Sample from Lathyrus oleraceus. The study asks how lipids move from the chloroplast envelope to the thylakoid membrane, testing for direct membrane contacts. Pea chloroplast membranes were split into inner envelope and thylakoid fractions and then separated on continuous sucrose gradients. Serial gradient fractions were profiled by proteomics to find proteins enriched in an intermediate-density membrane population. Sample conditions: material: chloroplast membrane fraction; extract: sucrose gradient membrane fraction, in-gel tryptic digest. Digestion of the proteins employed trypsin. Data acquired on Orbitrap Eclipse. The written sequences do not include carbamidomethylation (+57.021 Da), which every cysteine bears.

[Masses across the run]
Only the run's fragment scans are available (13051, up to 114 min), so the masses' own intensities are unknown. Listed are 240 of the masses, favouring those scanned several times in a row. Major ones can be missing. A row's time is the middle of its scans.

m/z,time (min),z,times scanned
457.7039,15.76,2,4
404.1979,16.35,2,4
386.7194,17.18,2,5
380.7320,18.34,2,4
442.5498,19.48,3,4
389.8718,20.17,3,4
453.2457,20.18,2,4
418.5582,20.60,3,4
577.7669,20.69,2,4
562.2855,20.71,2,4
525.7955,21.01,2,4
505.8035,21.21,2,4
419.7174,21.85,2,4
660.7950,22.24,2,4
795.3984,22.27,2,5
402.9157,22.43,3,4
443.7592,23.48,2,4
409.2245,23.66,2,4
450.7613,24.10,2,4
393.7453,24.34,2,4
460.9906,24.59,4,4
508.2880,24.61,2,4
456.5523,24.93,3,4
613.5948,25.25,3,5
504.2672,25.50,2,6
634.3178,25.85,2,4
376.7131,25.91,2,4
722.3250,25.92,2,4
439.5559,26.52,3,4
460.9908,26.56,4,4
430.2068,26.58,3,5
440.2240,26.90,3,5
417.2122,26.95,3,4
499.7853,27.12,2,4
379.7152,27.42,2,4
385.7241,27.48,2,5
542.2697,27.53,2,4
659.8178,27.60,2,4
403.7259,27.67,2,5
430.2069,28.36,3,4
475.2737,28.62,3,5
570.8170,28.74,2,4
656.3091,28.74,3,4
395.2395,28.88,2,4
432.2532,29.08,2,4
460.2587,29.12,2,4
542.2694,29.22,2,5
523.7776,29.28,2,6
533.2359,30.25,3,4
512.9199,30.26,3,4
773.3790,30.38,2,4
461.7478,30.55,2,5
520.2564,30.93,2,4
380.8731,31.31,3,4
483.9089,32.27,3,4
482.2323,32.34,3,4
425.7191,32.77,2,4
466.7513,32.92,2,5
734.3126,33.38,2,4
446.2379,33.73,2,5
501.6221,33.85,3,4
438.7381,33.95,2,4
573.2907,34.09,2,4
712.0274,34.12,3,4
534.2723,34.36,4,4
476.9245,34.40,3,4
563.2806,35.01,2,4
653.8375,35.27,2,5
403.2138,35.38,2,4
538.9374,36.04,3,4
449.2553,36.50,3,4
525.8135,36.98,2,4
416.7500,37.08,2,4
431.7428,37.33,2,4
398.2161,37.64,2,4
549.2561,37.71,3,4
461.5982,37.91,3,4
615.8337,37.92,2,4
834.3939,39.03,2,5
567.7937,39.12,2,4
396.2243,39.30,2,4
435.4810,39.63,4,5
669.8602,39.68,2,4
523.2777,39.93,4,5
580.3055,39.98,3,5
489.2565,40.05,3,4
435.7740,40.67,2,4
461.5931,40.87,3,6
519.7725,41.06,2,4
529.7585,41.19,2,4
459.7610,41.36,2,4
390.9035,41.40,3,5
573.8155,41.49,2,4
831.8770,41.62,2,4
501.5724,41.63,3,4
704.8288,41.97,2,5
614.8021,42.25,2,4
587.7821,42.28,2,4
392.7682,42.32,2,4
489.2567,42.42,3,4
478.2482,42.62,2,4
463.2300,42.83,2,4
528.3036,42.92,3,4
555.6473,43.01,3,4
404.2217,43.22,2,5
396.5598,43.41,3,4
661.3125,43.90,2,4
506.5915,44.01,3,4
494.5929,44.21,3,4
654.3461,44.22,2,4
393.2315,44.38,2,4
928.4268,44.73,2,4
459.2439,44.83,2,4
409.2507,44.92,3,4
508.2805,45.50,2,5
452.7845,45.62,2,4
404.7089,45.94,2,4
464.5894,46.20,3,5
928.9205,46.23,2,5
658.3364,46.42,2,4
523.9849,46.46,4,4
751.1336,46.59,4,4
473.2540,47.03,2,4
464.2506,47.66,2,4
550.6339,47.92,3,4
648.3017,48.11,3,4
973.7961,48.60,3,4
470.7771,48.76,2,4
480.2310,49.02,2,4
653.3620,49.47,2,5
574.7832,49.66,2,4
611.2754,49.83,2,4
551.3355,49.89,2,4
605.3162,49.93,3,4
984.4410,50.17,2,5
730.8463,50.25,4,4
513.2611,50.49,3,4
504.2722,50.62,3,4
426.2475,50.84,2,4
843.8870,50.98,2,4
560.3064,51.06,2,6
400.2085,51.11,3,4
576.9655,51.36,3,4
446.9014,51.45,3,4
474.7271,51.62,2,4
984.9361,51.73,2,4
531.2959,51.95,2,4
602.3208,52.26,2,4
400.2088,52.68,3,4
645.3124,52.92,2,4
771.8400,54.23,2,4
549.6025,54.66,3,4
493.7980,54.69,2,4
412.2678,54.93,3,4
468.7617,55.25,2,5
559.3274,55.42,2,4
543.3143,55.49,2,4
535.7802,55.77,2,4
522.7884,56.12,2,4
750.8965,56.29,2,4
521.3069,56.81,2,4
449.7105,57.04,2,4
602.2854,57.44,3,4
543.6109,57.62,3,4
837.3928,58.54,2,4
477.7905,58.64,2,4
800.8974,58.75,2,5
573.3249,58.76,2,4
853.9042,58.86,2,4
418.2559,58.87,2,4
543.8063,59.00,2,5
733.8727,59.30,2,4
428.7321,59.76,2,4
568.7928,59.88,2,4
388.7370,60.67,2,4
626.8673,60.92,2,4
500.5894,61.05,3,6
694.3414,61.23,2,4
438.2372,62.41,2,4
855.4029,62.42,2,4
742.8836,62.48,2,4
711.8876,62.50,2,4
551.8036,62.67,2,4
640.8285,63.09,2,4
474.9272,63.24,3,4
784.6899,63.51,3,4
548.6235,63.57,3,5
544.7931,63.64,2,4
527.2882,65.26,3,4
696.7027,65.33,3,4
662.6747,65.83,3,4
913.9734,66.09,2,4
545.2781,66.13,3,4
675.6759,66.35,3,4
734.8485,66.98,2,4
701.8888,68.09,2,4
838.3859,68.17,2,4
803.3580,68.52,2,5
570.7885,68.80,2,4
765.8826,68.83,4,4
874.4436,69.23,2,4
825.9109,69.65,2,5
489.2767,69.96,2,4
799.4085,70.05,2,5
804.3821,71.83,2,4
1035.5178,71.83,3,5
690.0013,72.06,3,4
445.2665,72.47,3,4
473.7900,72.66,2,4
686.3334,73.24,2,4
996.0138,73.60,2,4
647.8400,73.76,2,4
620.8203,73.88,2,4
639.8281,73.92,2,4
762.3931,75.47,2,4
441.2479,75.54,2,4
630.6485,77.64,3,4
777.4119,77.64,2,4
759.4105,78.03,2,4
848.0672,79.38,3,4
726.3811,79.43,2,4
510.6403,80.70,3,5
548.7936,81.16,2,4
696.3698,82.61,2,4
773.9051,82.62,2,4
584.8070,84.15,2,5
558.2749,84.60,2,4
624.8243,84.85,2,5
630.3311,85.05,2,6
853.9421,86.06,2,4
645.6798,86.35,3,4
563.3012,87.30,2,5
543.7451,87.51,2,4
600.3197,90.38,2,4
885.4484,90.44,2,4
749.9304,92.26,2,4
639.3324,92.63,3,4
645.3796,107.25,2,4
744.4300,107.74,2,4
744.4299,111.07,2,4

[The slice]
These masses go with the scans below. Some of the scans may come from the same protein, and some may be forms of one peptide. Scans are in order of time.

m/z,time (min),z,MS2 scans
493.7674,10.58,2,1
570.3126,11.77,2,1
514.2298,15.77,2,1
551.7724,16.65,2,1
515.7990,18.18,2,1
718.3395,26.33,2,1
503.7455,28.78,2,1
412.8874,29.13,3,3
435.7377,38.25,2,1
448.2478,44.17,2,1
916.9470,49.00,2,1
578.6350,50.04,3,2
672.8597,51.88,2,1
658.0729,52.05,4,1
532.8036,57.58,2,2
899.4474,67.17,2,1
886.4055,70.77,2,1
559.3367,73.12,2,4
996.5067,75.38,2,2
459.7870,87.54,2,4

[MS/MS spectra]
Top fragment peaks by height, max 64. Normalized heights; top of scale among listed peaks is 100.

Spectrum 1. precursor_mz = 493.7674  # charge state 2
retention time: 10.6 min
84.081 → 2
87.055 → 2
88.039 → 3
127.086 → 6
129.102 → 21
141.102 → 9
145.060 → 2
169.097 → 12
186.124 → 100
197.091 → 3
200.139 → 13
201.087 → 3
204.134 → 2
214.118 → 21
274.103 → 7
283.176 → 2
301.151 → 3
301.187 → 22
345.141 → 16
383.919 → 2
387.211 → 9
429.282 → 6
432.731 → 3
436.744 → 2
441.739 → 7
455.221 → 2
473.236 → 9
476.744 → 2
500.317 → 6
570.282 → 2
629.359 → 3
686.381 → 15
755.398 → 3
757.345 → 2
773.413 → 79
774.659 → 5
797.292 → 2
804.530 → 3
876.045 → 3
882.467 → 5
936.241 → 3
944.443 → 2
Ion assignments:
- y2 +GK, 204.134
- y3 +P, 301.187
- y4 +K, 429.282
- y5 +A, 500.317
- y6 +E, 629.359
- y7 +G, 686.381
- y8 +S, 773.413
- y8^2, 387.211
- y9^2 +V, 436.744
- b2 +NV, 214.118
- b3 +S, 301.151
- y1-18, 129.102
- y3-18, 283.176
- y8-18, 755.398
- b2-17, 197.091
- a1, 87.055
- a2, 186.124
- int SG, 145.060
- int AK, 200.139
- int EA, 201.087
- int SGE, 274.103
- int SGEA, 345.141
- imm K-17, 84.081
First choice: NVSGEAKPGK (confidence 99%)
Source protein: Variant 2, ABC transporter G member 7 (KIW84_065945, A0A9D5AB04)

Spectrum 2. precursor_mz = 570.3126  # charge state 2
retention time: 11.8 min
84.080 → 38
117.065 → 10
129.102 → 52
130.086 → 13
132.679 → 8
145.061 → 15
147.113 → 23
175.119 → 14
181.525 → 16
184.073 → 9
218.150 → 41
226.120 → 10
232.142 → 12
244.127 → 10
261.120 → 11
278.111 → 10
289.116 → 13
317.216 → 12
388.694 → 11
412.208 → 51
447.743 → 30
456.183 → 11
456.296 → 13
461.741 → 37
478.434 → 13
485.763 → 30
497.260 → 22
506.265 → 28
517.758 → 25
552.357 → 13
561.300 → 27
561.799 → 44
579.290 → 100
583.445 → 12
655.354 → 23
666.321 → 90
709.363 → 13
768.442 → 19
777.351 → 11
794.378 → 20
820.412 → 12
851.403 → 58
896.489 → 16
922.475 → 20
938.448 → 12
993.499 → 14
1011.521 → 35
Ion assignments:
- y1 +K, 147.113
- y2 +A, 218.150
- y3 +V, 317.216
- y6 +SHN, 655.354
- y7 +L, 768.442
- y8 +Q, 896.489
- y9 +D, 1011.521
- y9^2, 506.265
- b2 +KD, 244.127
- b6, 709.363
- b7^2 +N, 412.208
- b8 +V, 922.475
- b8^2, 461.741
- b9^2 +A, 497.260
- y1-18, 129.102
- y1-17, 130.086
- b2-18, 226.120
- prec-17^2, 561.799
- imm K-17, 84.080
First choice: KDQLSHNVAK (confidence 99%)
Source protein: cytochrome-b5 reductase (KIW84_032865, A0A9D4XYP2)

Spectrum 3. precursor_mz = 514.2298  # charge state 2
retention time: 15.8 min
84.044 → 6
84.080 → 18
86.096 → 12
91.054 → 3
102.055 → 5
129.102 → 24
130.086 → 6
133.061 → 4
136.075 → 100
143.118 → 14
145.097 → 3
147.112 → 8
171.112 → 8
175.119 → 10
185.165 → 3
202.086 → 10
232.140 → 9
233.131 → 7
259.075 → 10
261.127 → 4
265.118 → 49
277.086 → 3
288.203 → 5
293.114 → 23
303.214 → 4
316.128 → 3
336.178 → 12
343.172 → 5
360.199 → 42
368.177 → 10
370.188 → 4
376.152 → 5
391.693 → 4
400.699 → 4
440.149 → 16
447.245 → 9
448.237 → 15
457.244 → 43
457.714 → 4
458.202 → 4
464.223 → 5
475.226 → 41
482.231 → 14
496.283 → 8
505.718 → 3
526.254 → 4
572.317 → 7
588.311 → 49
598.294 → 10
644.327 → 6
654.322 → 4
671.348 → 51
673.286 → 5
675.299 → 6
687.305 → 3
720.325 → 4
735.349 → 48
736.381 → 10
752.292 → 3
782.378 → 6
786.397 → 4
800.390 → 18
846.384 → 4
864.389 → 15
Ion assignments:
- y1 +R, 175.119
- y2 +G, 232.140
- y3 +Q, 360.199
- y4 +D, 475.226
- y5 +I, 588.311
- y6 +M[Oxidation], 735.349
- y6^2, 368.177
- y7 +E, 864.389
- b2 +YE, 293.114
- b3 +M[Oxidation], 440.149
- y3-17, 343.172
- y4-17, 458.202
- y6-64, 671.348
- y6-64^2, 336.178
- y7-64, 800.390
- y7-18, 846.384
- b3-64, 376.152
- a2, 265.118
- prec-64^2, 482.231
- prec-17^2, 505.718
- int M[Oxidation]I-28, 233.131
- int EM[Oxidation]-18, 259.075
- int M[Oxidation]I, 261.127
- int EM[Oxidation], 277.086
- imm E-18, 84.044
- imm L/I, 86.096
- imm E, 102.055
- imm Y, 136.075
First choice: YEM[Oxidation]IDQGR (confidence 99%)
Source protein: Photosynthetic NDH subunit of subcomplex B 2, chloroplastic (KIW84_032995, A0A9D4XZ08)

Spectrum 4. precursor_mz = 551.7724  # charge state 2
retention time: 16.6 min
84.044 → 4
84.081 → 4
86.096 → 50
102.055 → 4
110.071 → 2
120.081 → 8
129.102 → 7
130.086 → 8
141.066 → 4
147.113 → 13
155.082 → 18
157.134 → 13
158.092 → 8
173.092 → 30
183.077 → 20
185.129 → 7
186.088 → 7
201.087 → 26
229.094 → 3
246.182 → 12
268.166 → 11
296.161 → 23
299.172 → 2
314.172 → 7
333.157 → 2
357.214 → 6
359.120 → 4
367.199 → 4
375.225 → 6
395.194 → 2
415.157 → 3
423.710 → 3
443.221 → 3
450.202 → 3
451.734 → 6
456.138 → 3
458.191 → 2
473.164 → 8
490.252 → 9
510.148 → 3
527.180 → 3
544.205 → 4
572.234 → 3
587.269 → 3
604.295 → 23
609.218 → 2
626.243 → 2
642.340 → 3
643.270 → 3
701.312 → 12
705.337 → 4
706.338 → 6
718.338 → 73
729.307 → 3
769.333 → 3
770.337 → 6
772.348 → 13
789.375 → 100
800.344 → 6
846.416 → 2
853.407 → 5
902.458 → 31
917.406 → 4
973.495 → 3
Ion assignments:
- y1 +K, 147.113
- y2 +V, 246.182
- y3 +E, 375.225
- y4 +D, 490.252
- y5 +N, 604.295
- y6 +N, 718.338
- y7 +A, 789.375
- y7^2, 395.194
- y8 +L, 902.458
- y8^2, 451.734
- y9 +A, 973.495
- b2 +EA, 201.087
- b3 +L, 314.172
- y1-18, 129.102
- y1-17, 130.086
- y3-18, 357.214
- y5-17, 587.269
- y6-17, 701.312
- y7-17, 772.348
- y8-17^2, 443.221
- b2-18, 183.077
- b3-18, 296.161
- b4-18, 367.199
- a1, 102.055
- a2, 173.092
- int AL-28, 157.134
- int AN-28, 158.092
- int AL, 185.129
- int AN, 186.088
- int NN, 229.094
- int LAN, 299.172
- int NDE, 359.120
- int ANND, 415.157
- int NDEV, 458.191
- int NNDE, 473.164
- imm E-18, 84.044
- imm K-17, 84.081
- imm L/I, 86.096
First choice: EALANNDEVK (confidence 99%)
Source protein: GrpE protein homolog (KIW84_032845, A0A9D4XVC0)

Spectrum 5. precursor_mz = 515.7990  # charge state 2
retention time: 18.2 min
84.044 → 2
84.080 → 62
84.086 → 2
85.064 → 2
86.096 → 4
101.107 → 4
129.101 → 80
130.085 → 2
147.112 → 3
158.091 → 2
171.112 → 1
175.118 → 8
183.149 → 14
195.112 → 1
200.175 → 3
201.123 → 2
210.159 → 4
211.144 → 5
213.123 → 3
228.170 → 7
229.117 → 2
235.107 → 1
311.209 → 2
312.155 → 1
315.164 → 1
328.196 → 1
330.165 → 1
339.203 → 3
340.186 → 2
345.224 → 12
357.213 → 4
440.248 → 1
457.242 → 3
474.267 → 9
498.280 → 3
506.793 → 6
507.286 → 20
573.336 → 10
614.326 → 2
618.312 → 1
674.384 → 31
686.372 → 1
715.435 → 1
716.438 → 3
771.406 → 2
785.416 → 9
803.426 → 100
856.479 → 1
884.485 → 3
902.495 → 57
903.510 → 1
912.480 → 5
Ion assignments:
- y1 +R, 175.118
- y3 +GL, 345.224
- y4 +E, 474.267
- y5 +V, 573.336
- y6 +T, 674.384
- y7 +E, 803.426
- y8 +V, 902.495
- b2 +KV, 228.170
- b3 +E, 357.213
- b6 +TVE, 686.372
- b8 +GL, 856.479
- y1-17, 158.091
- y3-17, 328.196
- y4-17, 457.242
- y7-18, 785.416
- y8-18, 884.485
- b2-18, 210.159
- b2-17, 211.144
- b3-18, 339.203
- b3-17, 340.186
- b4-18, 440.248
- a1, 101.107
- a2, 200.175
- prec-18^2, 506.793
- prec-17^2, 507.286
- int GL, 171.112
- int TV, 201.123
- int VE, 229.117
- int VET-18, 312.155
- int VET, 330.165
- imm E-18, 84.044
- imm K-17, 84.080
- imm L/I, 86.096
First choice: KVETVEGLR (confidence 99%)
Source protein: Uncharacterized protein (KIW84_010786, A0A9D4YN09)

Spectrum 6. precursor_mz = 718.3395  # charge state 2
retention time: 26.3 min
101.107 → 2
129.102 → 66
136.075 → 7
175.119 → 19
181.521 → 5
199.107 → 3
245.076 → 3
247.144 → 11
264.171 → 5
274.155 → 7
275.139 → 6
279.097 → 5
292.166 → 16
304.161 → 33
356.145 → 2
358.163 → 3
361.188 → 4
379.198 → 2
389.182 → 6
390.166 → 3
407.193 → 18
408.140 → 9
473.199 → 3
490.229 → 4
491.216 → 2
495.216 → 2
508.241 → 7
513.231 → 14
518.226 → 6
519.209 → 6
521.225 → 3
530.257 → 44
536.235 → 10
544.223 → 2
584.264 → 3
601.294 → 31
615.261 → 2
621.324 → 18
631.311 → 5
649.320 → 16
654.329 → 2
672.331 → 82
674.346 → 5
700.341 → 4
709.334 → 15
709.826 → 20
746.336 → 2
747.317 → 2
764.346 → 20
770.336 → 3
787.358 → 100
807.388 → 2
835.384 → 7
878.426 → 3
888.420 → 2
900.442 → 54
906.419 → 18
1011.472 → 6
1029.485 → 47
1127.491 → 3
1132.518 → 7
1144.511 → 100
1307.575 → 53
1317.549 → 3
Ion assignments:
- y1 +R, 175.119
- y2 +E, 304.161
- y4 +PE, 530.257
- y5 +A, 601.294
- y6 +A, 672.331
- y7 +D, 787.358
- y8 +I, 900.442
- y9 +E, 1029.485
- y10 +D, 1144.511
- y11 +Y, 1307.575
- b2 +KY, 292.166
- b3 +D, 407.193
- b4 +E, 536.235
- b5 +I, 649.320
- b6 +D, 764.346
- b7 +A, 835.384
- b8 +A, 906.419
- b10 +PE, 1132.518
- y4-17, 513.231
- y5-17, 584.264
- y7-17, 770.336
- y9-18, 1011.472
- y10-17, 1127.491
- b2-18, 274.155
- b2-17, 275.139
- b3-18, 389.182
- b3-17, 390.166
- b4-18, 518.226
- b4-17, 519.209
- b5-18, 631.311
- b6-18, 746.336
- b6-17, 747.317
- a1, 101.107
- a2, 264.171
- a3, 379.198
- a4, 508.241
- a5, 621.324
- a7, 807.388
- a8, 878.426
- prec-18^2, 709.334
- prec-17^2, 709.826
- int DE, 245.076
- int YD, 279.097
- int PEE, 356.145
- int DEI, 358.163
- int YDE, 408.140
- int YDEI, 521.225
- imm Y, 136.075
First choice: KYDEIDAAPEER (confidence 99%)
Source protein: Elongation factor Tu, chloroplastic (tufA, O24310)

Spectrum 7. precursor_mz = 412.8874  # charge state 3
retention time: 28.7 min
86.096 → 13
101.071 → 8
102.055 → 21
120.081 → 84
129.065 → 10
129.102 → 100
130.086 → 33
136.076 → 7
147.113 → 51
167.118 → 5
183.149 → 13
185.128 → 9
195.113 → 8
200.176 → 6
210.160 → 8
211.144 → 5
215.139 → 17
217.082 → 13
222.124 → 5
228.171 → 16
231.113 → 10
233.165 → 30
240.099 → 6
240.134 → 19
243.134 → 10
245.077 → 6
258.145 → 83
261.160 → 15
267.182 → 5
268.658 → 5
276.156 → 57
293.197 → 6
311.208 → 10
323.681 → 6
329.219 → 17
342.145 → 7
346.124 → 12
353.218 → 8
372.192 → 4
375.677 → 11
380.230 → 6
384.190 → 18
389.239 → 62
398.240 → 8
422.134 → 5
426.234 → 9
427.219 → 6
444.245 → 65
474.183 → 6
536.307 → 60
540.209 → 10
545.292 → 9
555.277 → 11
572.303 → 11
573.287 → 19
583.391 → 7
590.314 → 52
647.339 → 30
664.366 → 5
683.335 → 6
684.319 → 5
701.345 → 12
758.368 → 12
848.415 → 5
Ion assignments:
- y1 +K, 147.113
- y2 +E, 276.156
- y3 +L, 389.239
- y4 +F, 536.307
- y4^2, 268.658
- y5 +Q, 664.366
- b2 +KV, 228.171
- b3 +T, 329.219
- b4 +D, 444.245
- b5 +E, 573.287
- b6 +Q, 701.345
- b7 +F, 848.415
- y1-18, 129.102
- y1-17, 130.086
- y2-18, 258.145
- y5-17, 647.339
- y5-18^2, 323.681
- b2-18, 210.160
- b2-17, 211.144
- b3-18, 311.208
- b4-18, 426.234
- b4-17, 427.219
- b5-18, 555.277
- b6-18, 683.335
- b6-17, 684.319
- a2, 200.176
- a5, 545.292
- int LE-28, 215.139
- int TD, 217.082
- int FL-28, 233.165
- int LE, 243.134
- int DE, 245.077
- int FL, 261.160
- int TDE, 346.124
- int TDEQ, 474.183
- imm L/I, 86.096
- imm Q, 101.071
- imm E, 102.055
- imm F, 120.081
First choice: KVTDEQFLEK (confidence 99%)
Source protein: Uncharacterized protein (KIW84_061211, A0A9D5A426)

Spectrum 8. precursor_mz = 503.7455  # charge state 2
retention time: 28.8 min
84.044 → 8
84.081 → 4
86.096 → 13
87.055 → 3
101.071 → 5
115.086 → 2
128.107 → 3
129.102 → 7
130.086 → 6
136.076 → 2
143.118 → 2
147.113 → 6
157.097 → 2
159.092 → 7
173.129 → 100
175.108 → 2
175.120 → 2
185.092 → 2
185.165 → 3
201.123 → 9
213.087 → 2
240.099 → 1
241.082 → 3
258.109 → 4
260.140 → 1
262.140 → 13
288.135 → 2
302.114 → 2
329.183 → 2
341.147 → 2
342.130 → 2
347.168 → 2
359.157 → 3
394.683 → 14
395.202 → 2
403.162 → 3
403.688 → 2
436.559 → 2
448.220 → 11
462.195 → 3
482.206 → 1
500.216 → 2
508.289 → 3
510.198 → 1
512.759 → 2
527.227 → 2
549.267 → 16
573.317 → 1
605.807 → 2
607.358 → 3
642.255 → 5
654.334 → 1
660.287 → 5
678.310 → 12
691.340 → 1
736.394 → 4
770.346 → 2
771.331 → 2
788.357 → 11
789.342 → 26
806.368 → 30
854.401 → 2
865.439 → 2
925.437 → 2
Ion assignments:
- y1 +K, 147.113
- y2 +D, 262.140
- y3 +W, 448.220
- y4 +T, 549.267
- y5 +E, 678.310
- y6 +Q, 806.368
- y6^2, 403.688
- b2 +SI, 201.123
- b3 +Q, 329.183
- y1-18, 129.102
- y1-17, 130.086
- y6-18, 788.357
- y6-17, 789.342
- y6-18^2, 394.683
- a2, 173.129
- int QE-18, 240.099
- int QE, 258.109
- int TW-28, 260.140
- int TW, 288.135
- int WD, 302.114
- int QET-18, 341.147
- int QET, 359.157
- int TWD, 403.162
- imm E-18, 84.044
- imm K-17, 84.081
- imm L/I, 86.096
- imm Q, 101.071
- imm W, 159.092
First choice: SIQETWDK (confidence 99%)
Source protein: Cyanobacterial aminoacyl-tRNA synthetase CAAD domain-containing protein (KIW84_045588, A0A9D4XJG1)
Another precursor seems to contribute: AAEEVIYGR [z=2] - y1 175.120, y3 395.202, y4 508.289, y5 607.358, y7 865.439

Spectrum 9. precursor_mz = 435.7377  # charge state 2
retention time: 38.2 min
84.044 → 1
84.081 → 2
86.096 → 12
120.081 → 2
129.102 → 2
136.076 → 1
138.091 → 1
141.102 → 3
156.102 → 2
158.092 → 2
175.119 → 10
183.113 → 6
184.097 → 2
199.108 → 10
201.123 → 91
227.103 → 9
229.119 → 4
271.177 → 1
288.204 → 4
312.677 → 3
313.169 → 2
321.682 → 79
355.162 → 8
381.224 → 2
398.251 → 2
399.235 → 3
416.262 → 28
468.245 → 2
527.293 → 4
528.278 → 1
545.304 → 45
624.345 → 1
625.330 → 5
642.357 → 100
Ion assignments:
- y1 +R, 175.119
- y2 +L, 288.204
- y3 +Q, 416.262
- y4 +E, 545.304
- y5 +P, 642.357
- y5^2, 321.682
- b2 +DL, 229.119
- y1-17, 158.092
- y2-17, 271.177
- y3-18, 398.251
- y3-17, 399.235
- y4-18, 527.293
- y4-17, 528.278
- y5-18, 624.345
- y5-17, 625.330
- y5-18^2, 312.677
- y5-17^2, 313.169
- a2, 201.123
- int PE-28, 199.108
- int PE, 227.103
- int PEQ, 355.162
- int LPEQ, 468.245
- imm E-18, 84.044
- imm L/I, 86.096
First choice: DLPEQLR (confidence 99%)
Source protein: Protein kinase domain-containing protein (KIW84_041996, A0A9D4XA35)

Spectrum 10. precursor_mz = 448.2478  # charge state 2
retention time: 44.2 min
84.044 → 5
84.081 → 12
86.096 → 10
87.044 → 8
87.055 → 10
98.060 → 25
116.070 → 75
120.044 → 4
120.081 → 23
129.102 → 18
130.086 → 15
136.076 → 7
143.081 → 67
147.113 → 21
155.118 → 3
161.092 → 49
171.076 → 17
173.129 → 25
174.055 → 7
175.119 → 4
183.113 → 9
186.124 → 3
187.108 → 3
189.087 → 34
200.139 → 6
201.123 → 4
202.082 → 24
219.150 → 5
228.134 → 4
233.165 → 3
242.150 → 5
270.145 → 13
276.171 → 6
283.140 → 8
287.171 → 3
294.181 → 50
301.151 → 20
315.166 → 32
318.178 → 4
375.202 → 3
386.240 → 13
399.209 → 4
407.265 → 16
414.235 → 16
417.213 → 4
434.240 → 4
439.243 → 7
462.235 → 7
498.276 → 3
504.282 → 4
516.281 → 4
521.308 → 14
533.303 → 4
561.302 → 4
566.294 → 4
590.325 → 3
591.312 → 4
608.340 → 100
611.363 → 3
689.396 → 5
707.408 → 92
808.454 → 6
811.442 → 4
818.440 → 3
Ion assignments:
- y1 +K, 147.113
- y2 +F, 294.181
- y3 +L, 407.265
- y4 +N, 521.308
- y5 +S, 608.340
- y6 +V, 707.408
- y7 +T, 808.454
- b2 +ST, 189.087
- y1-18, 129.102
- y1-17, 130.086
- y2-18, 276.171
- y4-17, 504.282
- y5-18, 590.325
- y5-17, 591.312
- y6-18, 689.396
- b2-18, 171.076
- b3-18, 270.145
- a2, 161.092
- prec-18^2, 439.243
- int TV-28, 173.129
- int TV-18, 183.113
- int VS, 187.108
- int NL-28, 200.139
- int TV, 201.123
- int SN, 202.082
- int NL, 228.134
- int VSN-18, 283.140
- int VSN, 301.151
- int SNL, 315.166
- int NLF, 375.202
- int VSNL, 414.235
- int SNLF, 462.235
- imm K-17, 84.081
- imm L/I, 86.096
- imm N, 87.055
- imm F, 120.081
First choice: STVSNLFK (confidence 99%)
Source protein: Dephospho-CoA kinase (KIW84_031001, A0A9D4XTV7)

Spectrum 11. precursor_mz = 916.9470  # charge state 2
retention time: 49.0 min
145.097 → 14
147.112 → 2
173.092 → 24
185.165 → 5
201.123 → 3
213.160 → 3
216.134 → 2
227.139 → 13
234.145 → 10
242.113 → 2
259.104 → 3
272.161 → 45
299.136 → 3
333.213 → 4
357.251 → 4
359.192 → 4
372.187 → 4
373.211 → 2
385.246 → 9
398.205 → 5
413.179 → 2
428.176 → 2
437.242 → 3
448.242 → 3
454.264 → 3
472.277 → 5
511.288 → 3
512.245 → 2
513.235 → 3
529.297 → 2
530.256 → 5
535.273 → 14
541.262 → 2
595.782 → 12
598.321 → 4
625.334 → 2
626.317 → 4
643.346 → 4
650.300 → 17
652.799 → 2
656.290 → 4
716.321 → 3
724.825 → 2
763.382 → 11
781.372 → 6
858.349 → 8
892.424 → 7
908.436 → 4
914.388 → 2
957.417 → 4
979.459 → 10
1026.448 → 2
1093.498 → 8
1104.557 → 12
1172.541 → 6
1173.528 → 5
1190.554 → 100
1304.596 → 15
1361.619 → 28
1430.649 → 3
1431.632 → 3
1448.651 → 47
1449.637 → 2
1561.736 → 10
Ion assignments:
- y1 +K, 147.112
- y2 +S, 234.145
- y3 +V, 333.213
- y4 +D, 448.242
- y5 +S, 535.273
- y6 +D, 650.300
- y7 +I, 763.382
- y8 +E, 892.424
- y9 +S, 979.459
- y10 +N, 1093.498
- y11 +P, 1190.554
- y11^2, 595.782
- y12 +N, 1304.596
- y12^2, 652.799
- y13 +G, 1361.619
- y14 +S, 1448.651
- y14^2, 724.825
- y15 +I, 1561.736
- y15^2, 781.372
- b2 +TA, 173.092
- b3 +V, 272.161
- b4 +I, 385.246
- b5 +S, 472.277
- b6 +G, 529.297
- b7 +N, 643.346
- y2-18, 216.134
- y11-18, 1172.541
- y11-17, 1173.528
- y14-18, 1430.649
- y14-17, 1431.632
- y14-17^2, 716.321
- b5-18, 454.264
- b6-18, 511.288
- b7-18, 625.334
- b7-17, 626.317
- a2, 145.097
- a4, 357.251
- prec-17^2, 908.436
- int VI-28, 185.165
- int IS, 201.123
- int VI, 213.160
- int SGN, 259.104
- int PNS, 299.136
- int ISGN, 372.187
- int NPNS, 413.179
- int PNSE, 428.176
- int PNSEI, 541.262
- int PNSEID, 656.290
First choice: TAVISGNPNSEIDSDVSK (confidence 99%)
Source protein: NusG-like N-terminal domain-containing protein (KIW84_076627, A0A9D5A1E2)

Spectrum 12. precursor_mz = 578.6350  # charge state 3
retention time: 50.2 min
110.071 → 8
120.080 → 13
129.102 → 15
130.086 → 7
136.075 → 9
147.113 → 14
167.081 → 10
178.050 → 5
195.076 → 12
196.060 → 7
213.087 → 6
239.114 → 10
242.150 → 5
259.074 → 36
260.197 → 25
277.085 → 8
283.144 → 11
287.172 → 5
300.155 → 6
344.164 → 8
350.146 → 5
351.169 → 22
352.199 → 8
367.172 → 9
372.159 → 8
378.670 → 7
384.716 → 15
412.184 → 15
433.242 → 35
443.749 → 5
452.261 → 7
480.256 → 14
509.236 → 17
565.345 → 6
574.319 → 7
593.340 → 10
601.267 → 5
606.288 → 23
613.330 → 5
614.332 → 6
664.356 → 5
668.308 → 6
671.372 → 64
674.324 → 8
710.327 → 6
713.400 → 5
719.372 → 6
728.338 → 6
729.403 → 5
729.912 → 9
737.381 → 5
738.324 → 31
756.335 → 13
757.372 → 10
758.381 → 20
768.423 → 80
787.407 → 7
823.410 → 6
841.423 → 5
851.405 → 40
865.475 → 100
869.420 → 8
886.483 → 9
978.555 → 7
Ion assignments:
- y1 +K, 147.113
- y2 +I, 260.197
- y5 +AQD, 574.319
- y6 +P, 671.372
- y7 +P, 768.423
- y7^2, 384.716
- y8 +P, 865.475
- y8^2, 433.242
- y9 +L, 978.555
- y13^2, 729.403
- b2 +EM[Oxidation], 277.085
- b6, 756.335
- b6^2, 378.670
- b7 +L, 869.420
- y1-18, 129.102
- y1-17, 130.086
- y12-17^2, 664.356
- b2-64, 213.087
- b2-18, 259.074
- b3-18, 372.159
- b5-18, 601.267
- b6-18, 738.324
- b7-18, 851.405
- a6, 728.338
- a7, 841.423
- int TH, 239.114
- int IQ, 242.150
- int THL, 352.199
- int QTH, 367.172
- int PAQD, 412.184
- int IQTH, 480.256
- int PPAQD, 509.236
- int PPPAQD, 606.288
- imm H, 110.071
First choice: EM[Oxidation]IQTHLPPPAQDIK (confidence 99%)
Source protein: cytochrome-b5 reductase (KIW84_032865, A0A9D4XYP2)

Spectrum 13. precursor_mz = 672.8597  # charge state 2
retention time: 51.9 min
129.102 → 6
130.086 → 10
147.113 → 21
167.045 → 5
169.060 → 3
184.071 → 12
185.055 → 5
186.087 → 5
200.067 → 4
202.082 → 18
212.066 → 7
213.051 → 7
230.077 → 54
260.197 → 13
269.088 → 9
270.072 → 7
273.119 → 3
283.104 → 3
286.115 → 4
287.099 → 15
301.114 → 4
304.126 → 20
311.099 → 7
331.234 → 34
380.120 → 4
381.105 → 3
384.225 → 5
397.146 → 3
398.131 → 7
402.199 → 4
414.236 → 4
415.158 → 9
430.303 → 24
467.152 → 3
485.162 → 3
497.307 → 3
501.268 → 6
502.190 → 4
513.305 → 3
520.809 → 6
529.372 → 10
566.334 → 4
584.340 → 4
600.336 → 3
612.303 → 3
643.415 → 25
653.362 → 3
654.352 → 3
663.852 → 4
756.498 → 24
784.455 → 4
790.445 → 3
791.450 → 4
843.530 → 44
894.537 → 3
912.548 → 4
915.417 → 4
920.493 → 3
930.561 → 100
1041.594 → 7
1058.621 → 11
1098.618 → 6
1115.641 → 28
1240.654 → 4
Ion assignments:
- y1 +K, 147.113
- y2 +I, 260.197
- y3 +A, 331.234
- y4 +V, 430.303
- y5 +V, 529.372
- y6 +N, 643.415
- y7 +L, 756.498
- y8 +S, 843.530
- y9 +S, 930.561
- y10 +Q, 1058.621
- y11 +G, 1115.641
- b2 +ND, 230.077
- b3 +G, 287.099
- b4 +Q, 415.158
- b5 +S, 502.190
- b9, 915.417
- y1-18, 129.102
- y1-17, 130.086
- y9-18, 912.548
- y10-17, 1041.594
- y10-18^2, 520.809
- y11-17, 1098.618
- b2-18, 212.066
- b2-17, 213.051
- b3-18, 269.088
- b3-17, 270.072
- b4-18, 397.146
- b4-17, 398.131
- b5-17, 485.162
- a2, 202.082
- prec-18^2, 663.852
- int GQ, 186.087
- int GQS, 273.119
- int DGQ, 301.114
- int NVVA, 384.225
- int SSLN, 402.199
- int SLNV, 414.236
First choice: NDGQSSLNVVAIK (confidence 99%)
Source protein: Translocon-associated protein subunit alpha (KIW84_050079, A0A9D4WGH5)

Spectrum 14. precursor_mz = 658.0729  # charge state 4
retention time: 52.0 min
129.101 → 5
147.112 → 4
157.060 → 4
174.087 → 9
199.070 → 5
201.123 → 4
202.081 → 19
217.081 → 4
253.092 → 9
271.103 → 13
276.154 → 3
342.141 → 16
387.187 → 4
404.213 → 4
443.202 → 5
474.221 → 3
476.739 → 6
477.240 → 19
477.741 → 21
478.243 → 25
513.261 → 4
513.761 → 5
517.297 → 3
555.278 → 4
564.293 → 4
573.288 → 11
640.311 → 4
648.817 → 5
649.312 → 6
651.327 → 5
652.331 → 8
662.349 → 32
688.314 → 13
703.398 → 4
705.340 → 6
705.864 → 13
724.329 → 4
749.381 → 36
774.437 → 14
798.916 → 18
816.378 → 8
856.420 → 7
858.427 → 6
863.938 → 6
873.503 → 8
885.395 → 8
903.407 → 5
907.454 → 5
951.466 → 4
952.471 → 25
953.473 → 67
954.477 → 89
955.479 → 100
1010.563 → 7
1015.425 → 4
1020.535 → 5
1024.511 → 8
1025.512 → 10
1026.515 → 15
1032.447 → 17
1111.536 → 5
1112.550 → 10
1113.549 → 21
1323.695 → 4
Ion assignments:
- y1 +K, 147.112
- y2 +E, 276.154
- y3 +Q, 404.213
- y4 +I, 517.297
- y6 +SV, 703.398
- y7 +A, 774.437
- y8 +V, 873.503
- y9 +H, 1010.563
- y12 +PSE, 1323.695
- y12^2, 662.349
- y13^2 +S, 705.864
- y14^2 +S, 749.381
- y15^2 +V, 798.916
- b4, 474.221
- b5 +V, 573.288
- b6 +D, 688.314
- b7 +Q, 816.378
- b8 +S, 903.407
- b9 +E, 1032.447
- y1-18, 129.101
- y3-17, 387.187
- b5-18, 555.278
- b8-18, 885.395
- b8-18^2, 443.202
- b9-17, 1015.425
First choice: KDETVDQSEVSSPSEHVASVIQEK via the M+1 peak (confidence 99%)
Source protein: Uncharacterized protein (KIW84_052904, A0A9D4WRB0)

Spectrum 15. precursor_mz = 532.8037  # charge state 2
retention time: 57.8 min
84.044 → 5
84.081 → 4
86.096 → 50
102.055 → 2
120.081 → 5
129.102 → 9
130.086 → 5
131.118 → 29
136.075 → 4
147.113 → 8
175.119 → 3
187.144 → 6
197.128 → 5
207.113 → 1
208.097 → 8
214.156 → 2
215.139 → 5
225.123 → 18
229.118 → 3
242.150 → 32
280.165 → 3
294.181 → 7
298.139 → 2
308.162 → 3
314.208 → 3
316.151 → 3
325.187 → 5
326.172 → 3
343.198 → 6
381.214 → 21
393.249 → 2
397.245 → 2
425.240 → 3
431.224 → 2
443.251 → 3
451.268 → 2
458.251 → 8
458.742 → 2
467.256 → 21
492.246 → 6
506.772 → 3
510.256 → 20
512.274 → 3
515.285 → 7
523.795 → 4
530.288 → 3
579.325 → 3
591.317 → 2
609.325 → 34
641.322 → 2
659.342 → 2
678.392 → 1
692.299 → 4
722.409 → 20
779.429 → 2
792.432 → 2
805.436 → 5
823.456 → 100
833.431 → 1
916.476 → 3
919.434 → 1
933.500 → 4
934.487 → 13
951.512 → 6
Ion assignments:
- y1 +K, 147.113
- y2 +F, 294.181
- y3 +S, 381.214
- y4 +E, 510.256
- y5 +V, 609.325
- y6 +I, 722.409
- y7 +T, 823.456
- y8 +Q, 951.512
- b2 +LQ, 242.150
- b3 +T, 343.198
- y1-18, 129.102
- y1-17, 130.086
- y4-18, 492.246
- y5-18, 591.317
- y8-18, 933.500
- y8-17, 934.487
- y8-18^2, 467.256
- b2-17, 225.123
- b3-18, 325.187
- b3-17, 326.172
- a2, 214.156
- prec-18^2, 523.795
- int TI-28, 187.144
- int TI-18, 197.128
- int TI, 215.139
- int VE, 229.118
- int VES-18, 298.139
- int TIV, 314.208
- int VES, 316.151
- int TIVE, 443.251
- imm E-18, 84.044
- imm K-17, 84.081
- imm L/I, 86.096
- imm E, 102.055
- imm F, 120.081
First choice: LQTIVESFK (confidence 99%)
Source protein: PsbP C-terminal domain-containing protein (KIW84_035609, A0A9D4Y203)

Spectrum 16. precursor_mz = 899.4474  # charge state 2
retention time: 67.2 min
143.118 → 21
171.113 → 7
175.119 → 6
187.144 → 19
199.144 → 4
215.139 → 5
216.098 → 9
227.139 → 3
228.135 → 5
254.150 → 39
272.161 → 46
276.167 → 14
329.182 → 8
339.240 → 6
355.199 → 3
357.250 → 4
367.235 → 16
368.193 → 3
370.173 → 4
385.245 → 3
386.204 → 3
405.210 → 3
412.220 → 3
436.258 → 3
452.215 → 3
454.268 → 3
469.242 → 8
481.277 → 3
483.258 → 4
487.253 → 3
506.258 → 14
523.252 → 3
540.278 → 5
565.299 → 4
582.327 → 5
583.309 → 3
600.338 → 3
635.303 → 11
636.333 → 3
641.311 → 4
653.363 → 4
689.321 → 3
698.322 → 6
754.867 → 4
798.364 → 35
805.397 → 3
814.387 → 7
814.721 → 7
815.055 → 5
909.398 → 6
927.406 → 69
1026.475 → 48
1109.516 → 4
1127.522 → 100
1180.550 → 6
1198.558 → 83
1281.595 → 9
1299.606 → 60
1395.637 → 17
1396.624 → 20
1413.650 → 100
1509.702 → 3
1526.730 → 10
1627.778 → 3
Ion assignments:
- y1 +R, 175.119
- y2 +T, 276.167
- y3 +E, 405.210
- y4 +T, 506.258
- y5 +E, 635.303
- y6 +Y, 798.364
- y7 +E, 927.406
- y8 +V, 1026.475
- y9 +T, 1127.522
- y10 +A, 1198.558
- y11 +T, 1299.606
- y12 +N, 1413.650
- y13 +I, 1526.730
- y14 +T, 1627.778
- y14^2, 814.387
- b2 +GI, 171.113
- b3 +T, 272.161
- b4 +I, 385.245
- b6 +NT, 600.338
- y7-18, 909.398
- y9-18, 1109.516
- y10-18, 1180.550
- y11-18, 1281.595
- y12-18, 1395.637
- y12-17, 1396.624
- y12-18^2, 698.322
- y13-17, 1509.702
- y13-18^2, 754.867
- y14-18^2, 805.397
- b3-18, 254.150
- b4-18, 367.235
- b5-18, 481.277
- b6-18, 582.327
- b6-17, 583.309
- b7-18, 653.363
- a2, 143.118
- a4, 357.250
- int IT-28, 187.144
- int IT, 215.139
- int NT, 216.098
- int IN, 228.135
- int TIN, 329.182
First choice: GITINTATVEYETETR (confidence 99%)
Source protein: Elongation factor Tu, chloroplastic (tufA, O24310)

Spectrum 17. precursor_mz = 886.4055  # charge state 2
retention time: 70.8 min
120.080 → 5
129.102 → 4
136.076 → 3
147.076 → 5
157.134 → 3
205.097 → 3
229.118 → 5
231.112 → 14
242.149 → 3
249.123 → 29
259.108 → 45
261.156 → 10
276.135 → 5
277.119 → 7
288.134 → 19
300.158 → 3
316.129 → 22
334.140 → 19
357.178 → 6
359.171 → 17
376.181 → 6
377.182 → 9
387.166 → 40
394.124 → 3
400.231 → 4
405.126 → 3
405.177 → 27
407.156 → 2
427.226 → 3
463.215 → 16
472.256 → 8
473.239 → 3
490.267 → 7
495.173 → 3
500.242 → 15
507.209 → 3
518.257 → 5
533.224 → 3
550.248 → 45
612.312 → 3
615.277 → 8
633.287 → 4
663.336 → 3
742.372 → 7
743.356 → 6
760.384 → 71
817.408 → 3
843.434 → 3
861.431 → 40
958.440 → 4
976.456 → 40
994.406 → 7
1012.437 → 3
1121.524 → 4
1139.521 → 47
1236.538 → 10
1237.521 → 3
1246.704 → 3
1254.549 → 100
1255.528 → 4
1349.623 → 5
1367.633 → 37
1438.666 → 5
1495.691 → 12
Ion assignments:
- y2 +NK, 261.156
- y3 +D, 376.181
- y4 +S, 463.215
- y5 +S, 550.248
- y6 +I, 663.336
- y7 +P, 760.384
- y8 +T, 861.431
- y9 +D, 976.456
- y10 +Y, 1139.521
- y11 +D, 1254.549
- y12 +I, 1367.633
- y13 +A, 1438.666
- y14 +G, 1495.691
- b2 +EF, 277.119
- b3 +G, 334.140
- b4 +A, 405.177
- b5 +I, 518.257
- b6 +D, 633.287
- y1-18, 129.102
- y5-17, 533.224
- y7-18, 742.372
- y7-17, 743.356
- y9-18, 958.440
- y11-18, 1236.538
- y11-17, 1237.521
- y12-18, 1349.623
- b2-18, 259.108
- b3-18, 316.129
- b4-18, 387.166
- b6-18, 615.277
- b9-18, 994.406
- a2, 249.123
- a4, 377.182
- a5, 490.267
- int FG, 205.097
- int ID, 229.118
- int GAI, 242.149
- int FGA, 276.135
- int AID, 300.158
- int GAID, 357.178
- int DYD, 394.124
- int DYDT, 495.173
- int IDYD, 507.209
- imm F, 120.080
- imm Y, 136.076
First choice: EFGAIDYDTPISSDNK (confidence 99%)
Source protein: Uncharacterized protein (KIW84_076871, A0A9D5A003)

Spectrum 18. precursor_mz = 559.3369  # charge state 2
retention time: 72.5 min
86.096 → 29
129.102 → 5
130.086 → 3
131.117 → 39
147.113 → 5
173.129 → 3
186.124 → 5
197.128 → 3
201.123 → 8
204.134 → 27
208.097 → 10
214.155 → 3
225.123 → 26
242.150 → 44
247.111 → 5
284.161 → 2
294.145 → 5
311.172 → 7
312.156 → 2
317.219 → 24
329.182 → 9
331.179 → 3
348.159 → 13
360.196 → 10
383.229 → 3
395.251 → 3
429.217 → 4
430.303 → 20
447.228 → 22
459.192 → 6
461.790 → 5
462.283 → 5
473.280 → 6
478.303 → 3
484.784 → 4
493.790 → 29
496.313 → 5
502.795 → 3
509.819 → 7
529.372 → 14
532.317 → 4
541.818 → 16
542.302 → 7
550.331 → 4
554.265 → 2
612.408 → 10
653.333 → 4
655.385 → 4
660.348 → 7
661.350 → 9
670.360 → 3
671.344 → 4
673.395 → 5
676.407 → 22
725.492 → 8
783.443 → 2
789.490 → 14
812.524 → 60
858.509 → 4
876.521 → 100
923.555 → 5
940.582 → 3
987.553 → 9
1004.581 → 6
Ion assignments:
- y1 +K, 147.113
- y2 +G, 204.134
- y3 +L, 317.219
- y4 +L, 430.303
- y5 +V, 529.372
- y6 +M[Oxidation], 676.407
- y7 +I, 789.490
- y7^2, 395.251
- y8 +S, 876.521
- y9 +Q, 1004.581
- y9^2, 502.795
- b2 +LQ, 242.150
- b3 +S, 329.182
- y1-18, 129.102
- y1-17, 130.086
- y2-18, 186.124
- y6-64, 612.408
- y7-64, 725.492
- y8-64, 812.524
- y8-18, 858.509
- y9-64, 940.582
- y9-17, 987.553
- y9-18^2, 493.790
- b2-17, 225.123
- b3-18, 311.172
- b3-17, 312.156
- b6-18, 670.360
- b6-17, 671.344
- b7-18, 783.443
- a2, 214.155
- prec-18^2, 550.331
- int SI-28, 173.129
- int SI, 201.123
- int M[Oxidation]V, 247.111
- int SIM[Oxidation], 348.159
- int IM[Oxidation]V, 360.196
- int SIM[Oxidation]V, 447.228
- int IM[Oxidation]VL, 473.280
- imm L/I, 86.096
First choice: LQSIM[Oxidation]VLLGK (confidence 99%)
Source protein: Uncharacterized protein (KIW84_061211, A0A9D5A426)

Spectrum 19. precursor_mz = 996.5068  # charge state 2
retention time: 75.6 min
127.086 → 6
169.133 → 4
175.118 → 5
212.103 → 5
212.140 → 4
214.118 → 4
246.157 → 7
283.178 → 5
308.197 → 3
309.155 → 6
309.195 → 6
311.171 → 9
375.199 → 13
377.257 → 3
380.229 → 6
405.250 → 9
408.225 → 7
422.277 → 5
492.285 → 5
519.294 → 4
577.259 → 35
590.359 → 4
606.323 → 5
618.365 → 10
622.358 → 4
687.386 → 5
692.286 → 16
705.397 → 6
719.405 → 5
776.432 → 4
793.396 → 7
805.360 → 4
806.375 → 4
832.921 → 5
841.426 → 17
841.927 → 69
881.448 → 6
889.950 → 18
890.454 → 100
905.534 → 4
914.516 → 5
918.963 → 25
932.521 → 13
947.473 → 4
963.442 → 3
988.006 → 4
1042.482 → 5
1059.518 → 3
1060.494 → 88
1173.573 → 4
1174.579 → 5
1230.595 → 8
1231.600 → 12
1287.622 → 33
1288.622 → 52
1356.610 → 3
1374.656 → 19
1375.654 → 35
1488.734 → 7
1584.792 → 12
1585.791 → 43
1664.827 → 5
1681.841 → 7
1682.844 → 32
Ion assignments: -
First choice: not identified

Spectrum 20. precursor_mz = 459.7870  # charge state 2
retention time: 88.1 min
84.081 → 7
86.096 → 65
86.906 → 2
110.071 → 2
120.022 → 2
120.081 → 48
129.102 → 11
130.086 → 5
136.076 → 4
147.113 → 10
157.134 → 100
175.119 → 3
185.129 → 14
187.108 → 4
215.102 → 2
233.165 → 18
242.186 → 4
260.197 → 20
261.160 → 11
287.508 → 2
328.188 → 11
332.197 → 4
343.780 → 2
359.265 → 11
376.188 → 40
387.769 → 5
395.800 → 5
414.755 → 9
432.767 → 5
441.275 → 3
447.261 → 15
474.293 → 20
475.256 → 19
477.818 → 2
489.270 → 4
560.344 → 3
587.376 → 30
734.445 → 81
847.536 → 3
Ion assignments:
- y1 +K, 147.113
- y2 +L, 260.197
- y3 +V, 359.265
- y4 +D, 474.293
- y5 +L, 587.376
- y6 +F, 734.445
- y7 +L, 847.536
- b2 +AL, 185.129
- b3 +F, 332.197
- y1-18, 129.102
- y1-17, 130.086
- y2-18, 242.186
- a2, 157.134
- int DV-28, 187.108
- int DV, 215.102
- int LF-28, 233.165
- int LF, 261.160
- int LDV, 328.188
- int FLD, 376.188
- int FLDV, 475.256
- int LFLD, 489.270
- imm K-17, 84.081
- imm L/I, 86.096
- imm F, 120.081
First choice: ALFLDVLK (confidence 99%)
Source protein: Uncharacterized protein (KIW84_061211, A0A9D5A426)

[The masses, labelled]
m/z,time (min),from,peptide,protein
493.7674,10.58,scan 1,NVSGEAKPGK,"Variant 2, ABC transporter G member 7 (A0A9D5AB04)"
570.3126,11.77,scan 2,KDQLSHNVAK,cytochrome-b5 reductase (A0A9D4XYP2)
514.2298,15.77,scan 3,YEM[Oxidation]IDQGR,"Photosynthetic NDH subunit of subcomplex B 2, chloroplastic (A0A9D4XZ08)"
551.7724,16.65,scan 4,EALANNDEVK,GrpE protein homolog (A0A9D4XVC0)
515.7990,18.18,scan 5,KVETVEGLR,Uncharacterized protein (A0A9D4YN09)
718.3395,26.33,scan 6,KYDEIDAAPEER,tufA
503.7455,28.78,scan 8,SIQETWDK,Cyanobacterial aminoacyl-tRNA synthetase CAAD domain-containing protein (A0A9D4XJG1)
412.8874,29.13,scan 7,KVTDEQFLEK,Uncharacterized protein (A0A9D5A426)
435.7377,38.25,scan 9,DLPEQLR,Protein kinase domain-containing protein (A0A9D4XA35)
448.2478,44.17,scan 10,STVSNLFK,Dephospho-CoA kinase (A0A9D4XTV7)
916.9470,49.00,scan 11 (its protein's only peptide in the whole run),TAVISGNPNSEIDSDVSK,NusG-like N-terminal domain-containing protein (A0A9D5A1E2) (rests on one peptide)
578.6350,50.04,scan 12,EM[Oxidation]IQTHLPPPAQDIK,cytochrome-b5 reductase (A0A9D4XYP2)
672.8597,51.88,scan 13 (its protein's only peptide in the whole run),NDGQSSLNVVAIK,Translocon-associated protein subunit alpha (A0A9D4WGH5) (rests on one peptide)
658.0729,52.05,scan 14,KDETVDQSEVSSPSEHVASVIQEK via the M+1 peak,Uncharacterized protein (A0A9D4WRB0)
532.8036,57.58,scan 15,LQTIVESFK,PsbP C-terminal domain-containing protein (A0A9D4Y203)
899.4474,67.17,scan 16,GITINTATVEYETETR,tufA
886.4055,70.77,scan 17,EFGAIDYDTPISSDNK,Uncharacterized protein (A0A9D5A003)
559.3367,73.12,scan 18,LQSIM[Oxidation]VLLGK,Uncharacterized protein (A0A9D5A426)
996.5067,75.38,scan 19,unlabelled,-
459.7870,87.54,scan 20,ALFLDVLK,Uncharacterized protein (A0A9D5A426)

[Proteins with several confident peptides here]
- Scans 2 and 12: 2 peptides of cytochrome-b5 reductase (KIW84_032865, A0A9D4XYP2). These scans cover residues 52-61 and 234-248 of its 278 residues.
- Scans 6 and 16: 2 peptides of Elongation factor Tu, chloroplastic (tufA, O24310). These scans cover residues 125-136 and 139-154 of its 488 residues.
- Scans 7, 18 and 20: 3 peptides of Uncharacterized protein (KIW84_061211, A0A9D5A426). These scans cover residues 223-230, 241-250 and 259-268 of its 297 residues.